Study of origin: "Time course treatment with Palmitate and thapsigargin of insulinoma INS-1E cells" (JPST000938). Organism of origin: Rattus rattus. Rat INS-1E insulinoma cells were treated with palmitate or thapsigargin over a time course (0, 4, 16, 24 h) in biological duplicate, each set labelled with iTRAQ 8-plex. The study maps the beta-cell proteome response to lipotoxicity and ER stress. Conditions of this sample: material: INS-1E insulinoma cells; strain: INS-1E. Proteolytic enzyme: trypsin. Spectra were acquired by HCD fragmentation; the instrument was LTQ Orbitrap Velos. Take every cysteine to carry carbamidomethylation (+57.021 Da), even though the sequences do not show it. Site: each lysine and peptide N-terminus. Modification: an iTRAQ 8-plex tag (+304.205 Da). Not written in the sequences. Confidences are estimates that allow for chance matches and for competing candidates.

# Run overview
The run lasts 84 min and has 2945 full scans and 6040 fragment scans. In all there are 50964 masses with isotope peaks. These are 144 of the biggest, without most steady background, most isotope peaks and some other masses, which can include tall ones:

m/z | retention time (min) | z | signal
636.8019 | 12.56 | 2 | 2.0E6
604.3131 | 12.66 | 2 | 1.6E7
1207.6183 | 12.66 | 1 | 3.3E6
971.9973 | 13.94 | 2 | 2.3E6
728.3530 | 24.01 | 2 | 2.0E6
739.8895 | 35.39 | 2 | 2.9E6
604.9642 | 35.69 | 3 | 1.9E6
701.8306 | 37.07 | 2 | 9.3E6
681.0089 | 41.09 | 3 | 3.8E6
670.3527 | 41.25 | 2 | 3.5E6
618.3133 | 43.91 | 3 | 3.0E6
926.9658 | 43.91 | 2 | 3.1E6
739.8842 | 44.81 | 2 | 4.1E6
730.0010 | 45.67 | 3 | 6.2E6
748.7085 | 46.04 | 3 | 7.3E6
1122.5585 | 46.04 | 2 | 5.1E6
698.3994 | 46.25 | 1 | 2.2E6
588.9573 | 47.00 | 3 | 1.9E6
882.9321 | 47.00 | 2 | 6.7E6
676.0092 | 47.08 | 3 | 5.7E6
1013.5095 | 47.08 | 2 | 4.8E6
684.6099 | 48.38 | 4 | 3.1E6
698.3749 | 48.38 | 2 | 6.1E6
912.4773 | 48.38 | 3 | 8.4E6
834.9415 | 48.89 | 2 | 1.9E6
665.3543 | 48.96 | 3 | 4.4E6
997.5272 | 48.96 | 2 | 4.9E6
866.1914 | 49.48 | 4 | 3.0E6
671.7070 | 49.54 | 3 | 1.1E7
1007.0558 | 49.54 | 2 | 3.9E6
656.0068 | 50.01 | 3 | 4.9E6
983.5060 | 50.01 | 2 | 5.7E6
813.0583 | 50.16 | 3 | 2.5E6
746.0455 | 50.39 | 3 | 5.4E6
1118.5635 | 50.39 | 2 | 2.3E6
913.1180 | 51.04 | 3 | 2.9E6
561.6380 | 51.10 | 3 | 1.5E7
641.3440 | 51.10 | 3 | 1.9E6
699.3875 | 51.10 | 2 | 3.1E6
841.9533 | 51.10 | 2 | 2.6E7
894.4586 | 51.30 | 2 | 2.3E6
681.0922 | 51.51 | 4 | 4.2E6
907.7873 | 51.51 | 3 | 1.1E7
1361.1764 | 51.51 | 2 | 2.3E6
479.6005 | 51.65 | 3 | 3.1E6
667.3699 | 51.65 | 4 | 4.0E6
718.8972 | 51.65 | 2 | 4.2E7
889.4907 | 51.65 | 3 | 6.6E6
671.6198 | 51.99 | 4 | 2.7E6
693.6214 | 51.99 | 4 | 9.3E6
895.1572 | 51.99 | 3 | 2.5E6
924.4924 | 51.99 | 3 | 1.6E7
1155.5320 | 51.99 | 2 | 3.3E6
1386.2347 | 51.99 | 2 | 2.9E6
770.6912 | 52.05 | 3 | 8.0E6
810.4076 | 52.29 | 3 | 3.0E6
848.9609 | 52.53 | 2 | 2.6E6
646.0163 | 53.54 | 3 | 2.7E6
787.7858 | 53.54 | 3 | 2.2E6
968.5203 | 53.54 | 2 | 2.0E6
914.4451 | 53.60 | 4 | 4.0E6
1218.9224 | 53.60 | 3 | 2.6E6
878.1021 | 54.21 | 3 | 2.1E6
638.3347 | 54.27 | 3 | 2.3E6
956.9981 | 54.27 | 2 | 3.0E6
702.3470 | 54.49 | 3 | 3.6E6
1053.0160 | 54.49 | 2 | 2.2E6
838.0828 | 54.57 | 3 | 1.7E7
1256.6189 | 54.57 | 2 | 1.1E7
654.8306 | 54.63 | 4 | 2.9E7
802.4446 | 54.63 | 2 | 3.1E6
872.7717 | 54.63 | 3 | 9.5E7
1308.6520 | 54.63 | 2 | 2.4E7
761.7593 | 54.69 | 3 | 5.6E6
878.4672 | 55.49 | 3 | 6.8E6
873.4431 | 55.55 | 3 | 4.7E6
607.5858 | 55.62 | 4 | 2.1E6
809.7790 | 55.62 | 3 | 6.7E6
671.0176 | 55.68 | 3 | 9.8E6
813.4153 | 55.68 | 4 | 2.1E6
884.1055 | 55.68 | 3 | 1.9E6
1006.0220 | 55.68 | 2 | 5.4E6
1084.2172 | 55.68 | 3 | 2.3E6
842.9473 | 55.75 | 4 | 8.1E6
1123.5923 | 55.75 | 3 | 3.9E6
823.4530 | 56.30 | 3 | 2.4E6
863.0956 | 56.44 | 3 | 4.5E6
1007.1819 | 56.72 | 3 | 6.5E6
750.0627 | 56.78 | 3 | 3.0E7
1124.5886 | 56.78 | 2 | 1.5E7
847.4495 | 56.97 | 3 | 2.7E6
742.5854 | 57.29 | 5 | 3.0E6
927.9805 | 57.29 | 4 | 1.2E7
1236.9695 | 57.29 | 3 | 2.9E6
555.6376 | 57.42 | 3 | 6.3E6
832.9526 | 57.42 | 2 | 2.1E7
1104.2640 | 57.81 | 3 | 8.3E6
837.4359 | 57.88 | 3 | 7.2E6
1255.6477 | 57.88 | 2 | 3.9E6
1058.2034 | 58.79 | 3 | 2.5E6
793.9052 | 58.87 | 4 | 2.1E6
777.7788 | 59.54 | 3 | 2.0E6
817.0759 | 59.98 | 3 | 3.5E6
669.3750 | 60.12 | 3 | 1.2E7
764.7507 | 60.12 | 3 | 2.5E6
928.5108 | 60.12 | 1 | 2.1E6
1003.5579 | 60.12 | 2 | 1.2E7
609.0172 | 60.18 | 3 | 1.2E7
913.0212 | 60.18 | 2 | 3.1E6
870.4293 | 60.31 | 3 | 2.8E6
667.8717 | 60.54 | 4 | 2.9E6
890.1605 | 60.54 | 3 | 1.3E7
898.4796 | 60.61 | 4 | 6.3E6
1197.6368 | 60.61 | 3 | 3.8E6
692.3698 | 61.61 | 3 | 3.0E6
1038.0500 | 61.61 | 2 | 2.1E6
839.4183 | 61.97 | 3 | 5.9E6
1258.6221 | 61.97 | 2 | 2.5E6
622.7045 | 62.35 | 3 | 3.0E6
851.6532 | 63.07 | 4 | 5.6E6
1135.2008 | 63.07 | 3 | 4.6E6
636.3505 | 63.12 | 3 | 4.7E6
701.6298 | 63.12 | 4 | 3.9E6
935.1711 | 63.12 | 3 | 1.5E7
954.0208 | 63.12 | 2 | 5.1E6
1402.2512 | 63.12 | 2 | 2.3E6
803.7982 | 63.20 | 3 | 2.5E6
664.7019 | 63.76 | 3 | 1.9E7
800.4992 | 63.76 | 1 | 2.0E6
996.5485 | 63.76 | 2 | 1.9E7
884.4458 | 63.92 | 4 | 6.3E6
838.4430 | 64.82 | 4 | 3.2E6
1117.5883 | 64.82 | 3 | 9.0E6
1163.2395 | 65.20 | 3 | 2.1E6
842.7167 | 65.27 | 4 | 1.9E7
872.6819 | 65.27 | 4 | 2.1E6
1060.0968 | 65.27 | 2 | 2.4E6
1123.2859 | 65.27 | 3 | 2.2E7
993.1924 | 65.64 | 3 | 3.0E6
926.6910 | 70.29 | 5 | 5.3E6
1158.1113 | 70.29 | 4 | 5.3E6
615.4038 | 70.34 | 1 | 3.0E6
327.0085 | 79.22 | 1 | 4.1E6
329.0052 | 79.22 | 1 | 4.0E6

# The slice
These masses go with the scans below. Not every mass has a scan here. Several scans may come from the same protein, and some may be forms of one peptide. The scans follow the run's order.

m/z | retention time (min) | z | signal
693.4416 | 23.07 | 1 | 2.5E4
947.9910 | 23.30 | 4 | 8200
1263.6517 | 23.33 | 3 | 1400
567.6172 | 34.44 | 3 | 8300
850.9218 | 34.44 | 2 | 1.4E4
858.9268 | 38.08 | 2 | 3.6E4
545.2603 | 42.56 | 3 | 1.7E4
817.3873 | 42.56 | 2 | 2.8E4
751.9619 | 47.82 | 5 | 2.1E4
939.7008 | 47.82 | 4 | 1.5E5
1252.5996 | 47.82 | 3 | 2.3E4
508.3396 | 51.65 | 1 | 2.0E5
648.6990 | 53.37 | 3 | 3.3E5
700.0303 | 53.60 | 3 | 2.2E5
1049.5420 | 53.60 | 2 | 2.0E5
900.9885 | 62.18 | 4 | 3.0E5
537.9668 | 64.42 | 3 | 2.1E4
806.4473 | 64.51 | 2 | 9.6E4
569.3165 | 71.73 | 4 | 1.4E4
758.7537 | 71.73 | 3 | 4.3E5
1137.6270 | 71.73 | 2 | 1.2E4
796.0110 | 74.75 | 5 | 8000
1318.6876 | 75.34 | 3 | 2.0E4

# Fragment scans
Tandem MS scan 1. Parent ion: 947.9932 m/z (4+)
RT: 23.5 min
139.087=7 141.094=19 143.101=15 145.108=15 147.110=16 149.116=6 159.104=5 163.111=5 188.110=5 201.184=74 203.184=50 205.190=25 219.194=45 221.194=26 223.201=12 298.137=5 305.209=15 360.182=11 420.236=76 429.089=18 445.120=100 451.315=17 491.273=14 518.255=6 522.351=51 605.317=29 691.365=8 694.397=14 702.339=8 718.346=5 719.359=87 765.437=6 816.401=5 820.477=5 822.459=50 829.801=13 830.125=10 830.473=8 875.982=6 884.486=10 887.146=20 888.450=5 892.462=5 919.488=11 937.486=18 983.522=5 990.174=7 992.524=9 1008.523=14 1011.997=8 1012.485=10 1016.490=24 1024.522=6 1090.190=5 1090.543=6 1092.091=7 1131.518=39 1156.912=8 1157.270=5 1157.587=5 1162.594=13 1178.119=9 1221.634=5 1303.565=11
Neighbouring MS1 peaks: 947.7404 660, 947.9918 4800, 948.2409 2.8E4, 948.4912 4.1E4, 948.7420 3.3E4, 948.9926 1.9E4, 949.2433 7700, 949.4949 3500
What each peak is: y1 at 451.315 | y2 at 522.351 | y4 at 694.397 | y5 at 765.437 | y6 at 822.459 | y7 at 937.486 | y8 at 1008.523 | y12^2 at 884.486 | y14^2 at 992.524 | y16^3 at 829.801 | y18^3 at 887.146 | b1 at 420.236 | b2 at 491.273 | b3 at 605.317 | b4 at 719.359 | b5 at 816.401 | b7 at 1016.490 | y12-NH3^2 at 875.982 | y14-H2O^2 at 983.522 | b4-NH3 at 702.339 | a4 at 691.365 | internal PAE at 298.137 | tag ion at 305.209 | y16^3 M+1 at 830.125 | y16^3 M+2 at 830.473
Proposed peptide: DANNPAENGDAKTDQAQKADGAGDAK (confidence 0.99)

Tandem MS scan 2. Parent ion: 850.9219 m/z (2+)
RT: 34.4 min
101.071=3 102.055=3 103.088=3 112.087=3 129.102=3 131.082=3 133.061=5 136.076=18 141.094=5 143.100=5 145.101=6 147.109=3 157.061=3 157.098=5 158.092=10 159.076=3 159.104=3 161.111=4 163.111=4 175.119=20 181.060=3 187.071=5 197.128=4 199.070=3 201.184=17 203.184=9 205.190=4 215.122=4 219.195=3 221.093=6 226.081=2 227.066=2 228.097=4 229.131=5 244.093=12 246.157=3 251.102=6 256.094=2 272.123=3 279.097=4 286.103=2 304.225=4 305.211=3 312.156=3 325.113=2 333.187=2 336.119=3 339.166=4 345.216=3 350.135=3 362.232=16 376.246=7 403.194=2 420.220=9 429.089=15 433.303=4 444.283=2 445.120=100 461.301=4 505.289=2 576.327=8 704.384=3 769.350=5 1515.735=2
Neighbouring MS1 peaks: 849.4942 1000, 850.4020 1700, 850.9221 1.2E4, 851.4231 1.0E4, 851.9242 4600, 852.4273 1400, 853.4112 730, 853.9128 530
What each peak is: y1 at 175.119 | y2 at 246.157 | y3 at 333.187 | y4 at 420.220 | y7 at 769.350 | b1 at 362.232 | b2 at 461.301 | b3 at 576.327 | b4 at 704.384 | y1-NH3 at 158.092 | y2-NH3 at 229.131 | y4-NH3 at 403.194 | a2 at 433.303 | internal DYG at 336.119 | internal YGE at 350.135 | imm Q at 101.071 | imm E at 102.055 | imm R-NH3 at 112.087 | imm Y at 136.076 | tag ion at 305.211
Proposed peptide: GVDQIDYGESSAR (confidence 0.99)

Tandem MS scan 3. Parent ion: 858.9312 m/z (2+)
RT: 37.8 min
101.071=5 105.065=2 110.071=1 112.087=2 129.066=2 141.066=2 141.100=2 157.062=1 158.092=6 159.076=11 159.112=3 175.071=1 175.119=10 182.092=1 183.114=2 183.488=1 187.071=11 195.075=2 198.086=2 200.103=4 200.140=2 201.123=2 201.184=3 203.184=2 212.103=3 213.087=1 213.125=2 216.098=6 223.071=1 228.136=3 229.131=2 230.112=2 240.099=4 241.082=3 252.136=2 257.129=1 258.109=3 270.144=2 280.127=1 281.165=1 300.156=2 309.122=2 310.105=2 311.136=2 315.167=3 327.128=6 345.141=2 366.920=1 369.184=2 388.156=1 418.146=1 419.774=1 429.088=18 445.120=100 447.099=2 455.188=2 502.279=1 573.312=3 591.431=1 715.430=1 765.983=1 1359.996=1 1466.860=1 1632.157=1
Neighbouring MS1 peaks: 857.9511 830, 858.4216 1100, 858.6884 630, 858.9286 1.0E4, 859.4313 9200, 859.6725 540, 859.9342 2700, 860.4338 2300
What each peak is: none
Proposed peptide: no peptide assigned

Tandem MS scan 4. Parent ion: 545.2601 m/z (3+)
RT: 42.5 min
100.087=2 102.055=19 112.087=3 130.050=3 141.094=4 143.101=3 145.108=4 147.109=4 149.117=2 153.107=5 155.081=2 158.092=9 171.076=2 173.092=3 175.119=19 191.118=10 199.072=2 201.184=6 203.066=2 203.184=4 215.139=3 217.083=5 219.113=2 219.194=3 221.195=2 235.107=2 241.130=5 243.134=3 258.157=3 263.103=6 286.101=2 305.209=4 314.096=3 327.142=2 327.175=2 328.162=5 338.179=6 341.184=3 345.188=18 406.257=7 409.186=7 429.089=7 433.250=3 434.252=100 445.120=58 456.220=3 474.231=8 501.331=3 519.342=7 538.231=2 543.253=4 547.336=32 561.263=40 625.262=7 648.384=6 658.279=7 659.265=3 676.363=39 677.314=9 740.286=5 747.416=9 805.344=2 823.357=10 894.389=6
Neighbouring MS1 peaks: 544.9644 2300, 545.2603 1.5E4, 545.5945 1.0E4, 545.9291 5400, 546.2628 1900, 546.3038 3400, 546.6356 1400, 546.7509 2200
What each peak is: y1 at 175.119 | y3 at 409.186 | y4 at 538.231 | y5 at 625.262 | y6 at 740.286 | b1 at 434.252 | b2 at 547.336 | b4 at 747.416 | y1-NH3 at 158.092 | y2-CH4SO at 258.157 | y3-CH4SO at 345.188 | y4-CH4SO at 474.231 | y5-CH4SO at 561.263 | y7-CH4SO at 823.357 | y8-CH4SO at 894.389 | a1 at 406.257 | a2 at 519.342 | a3 at 648.384 | internal AF-CO at 191.118 | internal SE-H2O at 199.072 | internal DS at 203.066 | internal IE-CO at 215.139 | internal SE at 217.083 | internal AF at 219.113 | internal FD-CO at 235.107 | internal IE at 243.134 | internal FD at 263.103 | imm E at 102.055 | imm R-NH3 at 112.087 | tag ion at 305.209
Proposed peptide: EIEAFDSESM(ox)R (confidence 0.99)

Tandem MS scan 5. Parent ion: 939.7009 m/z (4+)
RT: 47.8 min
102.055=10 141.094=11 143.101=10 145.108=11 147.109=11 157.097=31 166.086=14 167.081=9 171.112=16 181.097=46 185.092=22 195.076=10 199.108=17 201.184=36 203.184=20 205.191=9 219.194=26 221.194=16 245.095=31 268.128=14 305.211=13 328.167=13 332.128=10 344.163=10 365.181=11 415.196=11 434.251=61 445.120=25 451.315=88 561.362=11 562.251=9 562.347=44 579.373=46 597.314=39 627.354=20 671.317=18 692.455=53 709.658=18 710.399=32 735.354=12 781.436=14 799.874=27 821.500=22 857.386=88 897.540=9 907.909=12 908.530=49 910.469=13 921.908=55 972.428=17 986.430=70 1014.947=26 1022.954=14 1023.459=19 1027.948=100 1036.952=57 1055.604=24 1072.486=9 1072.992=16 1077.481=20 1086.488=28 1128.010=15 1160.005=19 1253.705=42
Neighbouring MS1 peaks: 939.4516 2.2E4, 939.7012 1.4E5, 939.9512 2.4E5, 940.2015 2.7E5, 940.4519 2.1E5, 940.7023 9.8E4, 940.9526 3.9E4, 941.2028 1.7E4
What each peak is: y1 at 451.315 | y2 at 579.373 | y3 at 692.455 | y4 at 821.500 | y5 at 908.530 | y6 at 1055.604 | y8 at 1253.705 | y8^2 at 627.354 | b1 at 434.251 | b2 at 597.314 | b3 at 710.399 | b4 at 781.436 | b5 at 910.469 | b8^2 at 671.317 | b9^2 at 735.354 | b10^2 at 799.874 | b11^2 at 857.386 | b12^2 at 921.908 | b13^2 at 986.430 | b14^2 at 1036.952 | b15^2 at 1086.488 | b16^2 at 1160.005 | y2-H2O at 561.362 | y2-NH3 at 562.347 | b14-H2O^2 at 1027.948 | b15-H2O^2 at 1077.481 | internal PS-CO at 157.097 | internal PS-H2O at 167.081 | internal PT-CO at 171.112 | internal PT-H2O at 181.097 | internal PS at 185.092 | internal PT at 199.108 | internal M(ox)P at 245.095 | internal M(ox)PS at 332.128 | internal VM(ox)P at 344.163 | internal PTFSE at 562.251 | imm E at 102.055 | tag ion at 305.211
Proposed peptide: EYLAECRDQEDEETVM(ox)PSPTFSELQK (confidence 0.99)

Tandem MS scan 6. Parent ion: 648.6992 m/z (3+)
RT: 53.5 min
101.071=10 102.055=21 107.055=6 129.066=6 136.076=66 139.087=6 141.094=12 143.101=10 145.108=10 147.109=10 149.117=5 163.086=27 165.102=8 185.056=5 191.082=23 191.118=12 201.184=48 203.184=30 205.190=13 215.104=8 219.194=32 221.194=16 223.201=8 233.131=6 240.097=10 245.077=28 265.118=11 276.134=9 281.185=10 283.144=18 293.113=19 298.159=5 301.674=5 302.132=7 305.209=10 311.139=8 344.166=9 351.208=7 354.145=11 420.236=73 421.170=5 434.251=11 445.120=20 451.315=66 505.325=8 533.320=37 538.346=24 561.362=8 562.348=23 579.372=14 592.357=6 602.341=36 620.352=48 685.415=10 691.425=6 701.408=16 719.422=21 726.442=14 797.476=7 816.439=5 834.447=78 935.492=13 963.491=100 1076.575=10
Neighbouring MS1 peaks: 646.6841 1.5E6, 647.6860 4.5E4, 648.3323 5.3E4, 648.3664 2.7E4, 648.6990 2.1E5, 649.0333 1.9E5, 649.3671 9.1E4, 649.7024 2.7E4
What each peak is: y1 at 451.315 | y2 at 579.372 | y3 at 726.442 | y4 at 797.476 | b1 at 420.236 | b2 at 533.320 | b3 at 620.352 | b4 at 719.422 | b5 at 834.447 | b6 at 963.491 | b7 at 1076.575 | y2-H2O at 561.362 | y2-NH3 at 562.348 | b3-H2O at 602.341 | b4-H2O at 701.408 | b5-H2O at 816.439 | a2 at 505.325 | a3 at 592.357 | a4 at 691.425 | a6 at 935.492 | internal VD at 215.104 | internal DE at 245.077 | internal FQ at 276.134 | internal SVD at 302.132 | imm Q at 101.071 | imm E at 102.055 | tag ion at 305.209
Proposed peptide: DLSVDELAAFQK (confidence 0.99)

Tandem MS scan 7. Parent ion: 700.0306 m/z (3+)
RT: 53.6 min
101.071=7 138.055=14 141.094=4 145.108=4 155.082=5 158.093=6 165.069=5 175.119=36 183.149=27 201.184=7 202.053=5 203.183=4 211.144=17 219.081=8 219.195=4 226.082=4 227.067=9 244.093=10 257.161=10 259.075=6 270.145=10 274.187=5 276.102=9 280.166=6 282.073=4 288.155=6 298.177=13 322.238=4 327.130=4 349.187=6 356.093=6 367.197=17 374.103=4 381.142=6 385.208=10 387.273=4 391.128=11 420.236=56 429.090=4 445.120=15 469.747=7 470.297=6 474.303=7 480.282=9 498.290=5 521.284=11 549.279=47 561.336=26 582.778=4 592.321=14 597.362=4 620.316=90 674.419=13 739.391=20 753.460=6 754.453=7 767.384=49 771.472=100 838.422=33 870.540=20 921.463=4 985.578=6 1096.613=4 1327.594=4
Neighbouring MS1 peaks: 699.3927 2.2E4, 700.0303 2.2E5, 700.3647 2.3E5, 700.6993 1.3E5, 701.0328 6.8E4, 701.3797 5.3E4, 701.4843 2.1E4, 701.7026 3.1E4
What each peak is: y1 at 175.119 | y2 at 274.187 | y3 at 387.273 | y4 at 474.303 | y5 at 561.336 | y6 at 674.419 | y7 at 771.472 | y8 at 870.540 | y9 at 985.578 | b1 at 420.236 | b2 at 549.279 | b3 at 620.316 | b4 at 767.384 | b5 at 838.422 | b9 at 1327.594 | y1-NH3 at 158.093 | y2-NH3 at 257.161 | y7-H2O at 753.460 | y7-NH3 at 754.453 | y10-NH3 at 1096.613 | b6-CH4SO at 921.463 | a2 at 521.284 | a3 at 592.321 | a4 at 739.391 | internal PL-CO at 183.149 | internal PL at 211.144 | internal AM(ox) at 219.081 | internal QD at 244.093 | internal LSS-H2O at 270.145 | internal M(ox)Q at 276.102 | internal PLS-H2O at 280.166 | internal LSS at 288.155 | internal PLS at 298.177 | internal PLSS at 385.208 | internal M(ox)QD at 391.128 | internal PLSSI at 498.290 | internal PLSSIV at 597.362 | imm Q at 101.071
Proposed peptide: DEAFAM(ox)QDVPLSSIVR (confidence 0.99)

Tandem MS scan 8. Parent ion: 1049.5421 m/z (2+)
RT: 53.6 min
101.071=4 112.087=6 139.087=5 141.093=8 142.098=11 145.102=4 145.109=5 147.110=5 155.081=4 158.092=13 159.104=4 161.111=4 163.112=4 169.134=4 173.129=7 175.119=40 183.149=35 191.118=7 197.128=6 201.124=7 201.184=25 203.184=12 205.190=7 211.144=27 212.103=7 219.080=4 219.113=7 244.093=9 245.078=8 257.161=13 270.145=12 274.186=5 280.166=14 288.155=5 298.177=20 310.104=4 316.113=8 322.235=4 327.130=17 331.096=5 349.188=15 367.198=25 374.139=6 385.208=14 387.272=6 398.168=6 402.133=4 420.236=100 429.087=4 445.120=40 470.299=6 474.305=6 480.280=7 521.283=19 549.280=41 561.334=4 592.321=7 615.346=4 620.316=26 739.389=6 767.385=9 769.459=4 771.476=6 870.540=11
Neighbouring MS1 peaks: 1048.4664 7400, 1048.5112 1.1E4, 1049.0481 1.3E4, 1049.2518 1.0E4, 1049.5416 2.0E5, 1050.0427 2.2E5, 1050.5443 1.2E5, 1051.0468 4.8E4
Same neutral mass as scan 7, at another charge and at about the same time. Recurring here: that scan's b4, y1, y2, y3, y4, y5, y7 and y8.
What each peak is: y1 at 175.119 | y2 at 274.186 | y3 at 387.272 | y4 at 474.305 | y5 at 561.334 | y7 at 771.476 | y8 at 870.540 | b1 at 420.236 | b2 at 549.280 | b3 at 620.316 | b4 at 767.385 | y1-NH3 at 158.092 | y2-NH3 at 257.161 | a2 at 521.283 | a3 at 592.321 | a4 at 739.389 | internal LSS-H2O at 270.145 | internal PLS-H2O at 280.166 | internal LSS at 288.155 | internal PLS at 298.177 | internal PLSS at 385.208 | imm Q at 101.071 | imm R-NH3 at 112.087
Proposed peptide: DEAFAM(ox)QDVPLSSIVR (confidence 0.99)

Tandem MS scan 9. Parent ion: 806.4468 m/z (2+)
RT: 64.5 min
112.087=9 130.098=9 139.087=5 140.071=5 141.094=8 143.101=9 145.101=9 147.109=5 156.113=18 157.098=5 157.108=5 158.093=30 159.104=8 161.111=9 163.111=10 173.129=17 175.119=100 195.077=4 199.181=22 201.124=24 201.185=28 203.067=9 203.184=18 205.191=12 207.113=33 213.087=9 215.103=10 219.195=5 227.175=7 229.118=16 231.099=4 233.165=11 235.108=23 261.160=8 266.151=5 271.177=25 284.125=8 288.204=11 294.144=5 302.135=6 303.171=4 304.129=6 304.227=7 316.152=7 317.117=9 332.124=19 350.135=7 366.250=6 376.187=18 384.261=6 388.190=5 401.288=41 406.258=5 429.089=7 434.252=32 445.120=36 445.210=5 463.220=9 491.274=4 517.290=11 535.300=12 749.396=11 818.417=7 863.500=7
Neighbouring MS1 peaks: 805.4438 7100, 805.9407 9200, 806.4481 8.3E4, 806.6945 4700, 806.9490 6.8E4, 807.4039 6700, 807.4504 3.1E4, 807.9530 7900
What each peak is: y1 at 175.119 | y2 at 288.204 | y3 at 401.288 | y7 at 863.500 | b1 at 434.252 | b2 at 535.300 | b4 at 749.396 | y1-H2O at 157.108 | y1-NH3 at 158.093 | y2-NH3 at 271.177 | y3-NH3 at 384.261 | b2-H2O at 517.290 | b5-H2O at 818.417 | a1 at 406.258 | internal VDS-H2O at 284.125 | internal VDS at 302.135 | internal TVD at 316.152 | internal DSF-H2O at 332.124 | internal DSF at 350.135 | internal FLD at 376.187 | internal DSFL at 463.220 | imm R-NH3 at 112.087
Proposed peptide: ETVDSFLDLLR (confidence 0.99)

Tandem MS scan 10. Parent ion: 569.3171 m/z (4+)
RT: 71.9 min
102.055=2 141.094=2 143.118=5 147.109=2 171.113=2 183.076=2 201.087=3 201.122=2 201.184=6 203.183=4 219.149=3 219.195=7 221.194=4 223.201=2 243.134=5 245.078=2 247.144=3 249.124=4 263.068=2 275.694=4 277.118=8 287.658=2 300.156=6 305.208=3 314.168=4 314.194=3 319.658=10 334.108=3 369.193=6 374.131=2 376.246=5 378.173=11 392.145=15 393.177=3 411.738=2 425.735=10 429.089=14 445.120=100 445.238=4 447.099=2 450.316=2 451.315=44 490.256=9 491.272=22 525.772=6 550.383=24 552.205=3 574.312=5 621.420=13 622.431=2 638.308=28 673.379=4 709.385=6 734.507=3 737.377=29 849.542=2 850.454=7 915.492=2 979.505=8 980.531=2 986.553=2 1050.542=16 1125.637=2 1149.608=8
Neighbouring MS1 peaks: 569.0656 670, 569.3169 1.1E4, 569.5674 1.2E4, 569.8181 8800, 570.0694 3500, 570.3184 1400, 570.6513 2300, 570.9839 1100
What each peak is: y1 at 451.315 | y2 at 550.383 | y2^2 at 275.694 | y3 at 621.420 | y4 at 734.507 | y5 at 849.542 | y7 at 1125.637 | b1 at 376.246 | b2 at 491.272 | b3 at 638.308 | b4 at 737.377 | b5 at 850.454 | b6 at 979.505 | b7 at 1050.542 | b8 at 1149.608 | b3-CH4SO at 574.312 | b4-CH4SO at 673.379 | b6-CH4SO at 915.492 | b7-CH4SO at 986.553 | a4 at 709.385 | internal AV-CO at 143.118 | internal AV at 171.113 | internal EA-H2O at 183.076 | internal EA at 201.087 | internal VF-CO at 219.149 | internal IE at 243.134 | internal ED at 245.078 | internal VF at 247.144 | internal FE-CO at 249.124 | internal DM(ox) at 263.068 | internal FE at 277.118 | internal EAV at 300.156 | internal IEA at 314.168 | internal FED-H2O at 374.131 | internal FED at 392.145 | imm E at 102.055 | tag ion at 305.208 | y3 M+1 at 622.431
Proposed peptide: ADM(ox)VIEAVFEDLAVK (confidence 0.99)

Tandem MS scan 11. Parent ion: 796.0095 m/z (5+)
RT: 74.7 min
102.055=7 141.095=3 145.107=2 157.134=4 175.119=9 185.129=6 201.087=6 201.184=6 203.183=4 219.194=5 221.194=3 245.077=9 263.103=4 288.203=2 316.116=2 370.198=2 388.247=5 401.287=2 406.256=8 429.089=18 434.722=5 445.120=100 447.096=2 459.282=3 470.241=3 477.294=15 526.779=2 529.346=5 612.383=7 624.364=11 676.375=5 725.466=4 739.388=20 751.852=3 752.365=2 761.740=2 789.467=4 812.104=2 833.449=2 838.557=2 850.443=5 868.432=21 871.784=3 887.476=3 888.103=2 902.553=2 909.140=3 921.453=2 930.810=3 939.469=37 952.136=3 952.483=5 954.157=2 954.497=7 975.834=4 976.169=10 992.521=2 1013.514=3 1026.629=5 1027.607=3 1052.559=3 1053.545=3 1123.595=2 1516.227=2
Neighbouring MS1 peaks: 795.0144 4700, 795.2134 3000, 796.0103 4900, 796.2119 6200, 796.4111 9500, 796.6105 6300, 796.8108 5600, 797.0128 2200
What each peak is: y1 at 175.119 | y2 at 288.203 | y3 at 401.287 | y4 at 529.346 | y5 at 676.375 | y6 at 789.467 | y7 at 902.553 | b1 at 406.256 | b2 at 477.294 | b3 at 624.364 | b4 at 739.388 | b5 at 868.432 | b6 at 939.469 | b7 at 1052.559 | b8 at 1123.595 | y5-CH4SO at 612.383 | y6-CH4SO at 725.466 | y7-CH4SO at 838.557 | y9-CH4SO at 1026.629 | b2-H2O at 459.282 | b6-H2O at 921.453 | internal DEA at 316.116 | imm E at 102.055 | b7 M+1 at 1053.545
Proposed peptide: TAFDEAIAELDTLNEESYKDSTLIM(ox)QLLR with a sodium ion in place of a proton (+21.982 Da); the site is not settled (confidence 0.90)

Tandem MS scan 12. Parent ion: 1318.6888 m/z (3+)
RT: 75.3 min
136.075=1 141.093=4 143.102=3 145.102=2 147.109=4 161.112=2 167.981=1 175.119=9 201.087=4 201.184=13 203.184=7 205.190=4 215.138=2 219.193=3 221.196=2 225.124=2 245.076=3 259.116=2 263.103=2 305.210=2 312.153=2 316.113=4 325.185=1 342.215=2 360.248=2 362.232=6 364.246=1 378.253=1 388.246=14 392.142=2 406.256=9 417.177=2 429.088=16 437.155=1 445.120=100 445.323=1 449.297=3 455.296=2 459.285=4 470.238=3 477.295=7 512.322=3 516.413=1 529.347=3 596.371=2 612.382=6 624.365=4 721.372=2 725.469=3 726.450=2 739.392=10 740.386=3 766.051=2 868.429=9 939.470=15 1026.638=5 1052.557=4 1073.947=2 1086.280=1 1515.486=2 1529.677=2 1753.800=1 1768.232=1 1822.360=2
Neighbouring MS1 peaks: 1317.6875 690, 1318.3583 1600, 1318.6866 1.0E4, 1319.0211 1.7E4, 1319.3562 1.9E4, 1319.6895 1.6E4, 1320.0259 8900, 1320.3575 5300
Against scan 11, the neutral mass is about 21.97 Da lighter. The peaks in common include that scan's b2, b3, b4, b5, b6, b7, y1 and y4.
What each peak is: y1 at 175.119 | y4 at 529.347 | b1 at 406.256 | b2 at 477.295 | b3 at 624.365 | b4 at 739.392 | b5 at 868.429 | b6 at 939.470 | b7 at 1052.557 | y4-NH3 at 512.322 | y5-CH4SO at 612.382 | y6-CH4SO at 725.469 | y9-CH4SO at 1026.638 | b2-H2O at 459.285 | b4-H2O at 721.372 | a2 at 449.297 | a3 at 596.371 | internal DEA at 316.113 | internal FDE at 392.142 | imm Y at 136.075 | tag ion at 305.210 | b4 M+1 at 740.386
Proposed peptide: TAFDEAIAELDTLNEESYKDSTLIM(ox)QLLR (confidence 0.90)

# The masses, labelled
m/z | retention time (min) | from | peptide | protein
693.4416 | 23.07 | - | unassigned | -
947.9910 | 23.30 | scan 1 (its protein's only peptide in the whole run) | DANNPAENGDAKTDQAQKADGAGDAK | Non-histone chromosomal protein HMG-17 (A0A8I6AC51) (rests on one peptide)
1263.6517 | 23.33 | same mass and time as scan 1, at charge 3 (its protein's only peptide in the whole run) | DANNPAENGDAKTDQAQKADGAGDAK | Non-histone chromosomal protein HMG-17 (A0A8I6AC51) (rests on one peptide)
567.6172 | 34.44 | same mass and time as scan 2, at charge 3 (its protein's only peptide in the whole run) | GVDQIDYGESSAR | Haspin (rests on one peptide)
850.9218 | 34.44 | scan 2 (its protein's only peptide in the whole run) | GVDQIDYGESSAR | Haspin (rests on one peptide)
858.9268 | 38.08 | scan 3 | unassigned | -
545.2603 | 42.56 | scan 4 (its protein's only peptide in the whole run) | EIEAFDSESM(ox)R | Taok1 (rests on one peptide)
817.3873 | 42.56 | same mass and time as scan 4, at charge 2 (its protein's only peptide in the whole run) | EIEAFDSESM(ox)R | Taok1 (rests on one peptide)
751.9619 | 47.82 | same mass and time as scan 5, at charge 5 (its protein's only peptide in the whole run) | EYLAECRDQEDEETVM(ox)PSPTFSELQK | Peg3 (rests on one peptide)
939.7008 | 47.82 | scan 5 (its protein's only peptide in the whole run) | EYLAECRDQEDEETVM(ox)PSPTFSELQK | Peg3 (rests on one peptide)
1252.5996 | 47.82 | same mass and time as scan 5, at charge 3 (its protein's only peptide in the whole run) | EYLAECRDQEDEETVM(ox)PSPTFSELQK | Peg3 (rests on one peptide)
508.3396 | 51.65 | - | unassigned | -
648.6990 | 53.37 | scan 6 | DLSVDELAAFQK | Mrpl11
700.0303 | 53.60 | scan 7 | DEAFAM(ox)QDVPLSSIVR | Mrpl11
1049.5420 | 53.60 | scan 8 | DEAFAM(ox)QDVPLSSIVR | Mrpl11
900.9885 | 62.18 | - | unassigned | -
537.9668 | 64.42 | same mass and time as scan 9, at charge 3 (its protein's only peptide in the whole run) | ETVDSFLDLLR | Slc1a4 (rests on one peptide)
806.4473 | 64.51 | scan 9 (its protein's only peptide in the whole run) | ETVDSFLDLLR | Slc1a4 (rests on one peptide)
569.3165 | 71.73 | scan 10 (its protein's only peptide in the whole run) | ADM(ox)VIEAVFEDLAVK | Hadha (rests on one peptide)
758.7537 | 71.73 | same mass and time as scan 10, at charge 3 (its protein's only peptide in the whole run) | ADM(ox)VIEAVFEDLAVK | Hadha (rests on one peptide)
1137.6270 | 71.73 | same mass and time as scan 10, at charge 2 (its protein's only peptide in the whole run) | ADM(ox)VIEAVFEDLAVK | Hadha (rests on one peptide)
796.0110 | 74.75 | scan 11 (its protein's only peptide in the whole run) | TAFDEAIAELDTLNEESYKDSTLIM(ox)QLLR with a sodium ion in place of a proton (+21.982 Da) (unlocalised) | Ywhab (rests on one peptide)
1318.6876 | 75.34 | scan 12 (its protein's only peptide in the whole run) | TAFDEAIAELDTLNEESYKDSTLIM(ox)QLLR | Ywhab (rests on one peptide)

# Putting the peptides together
- Scans 6, 7 and 8: 2 peptides of Large ribosomal subunit protein uL11m (Mrpl11, Q5XIE3, Rattus norvegicus). These scans cover residues 127-142 and 158-169 of its 203 residues.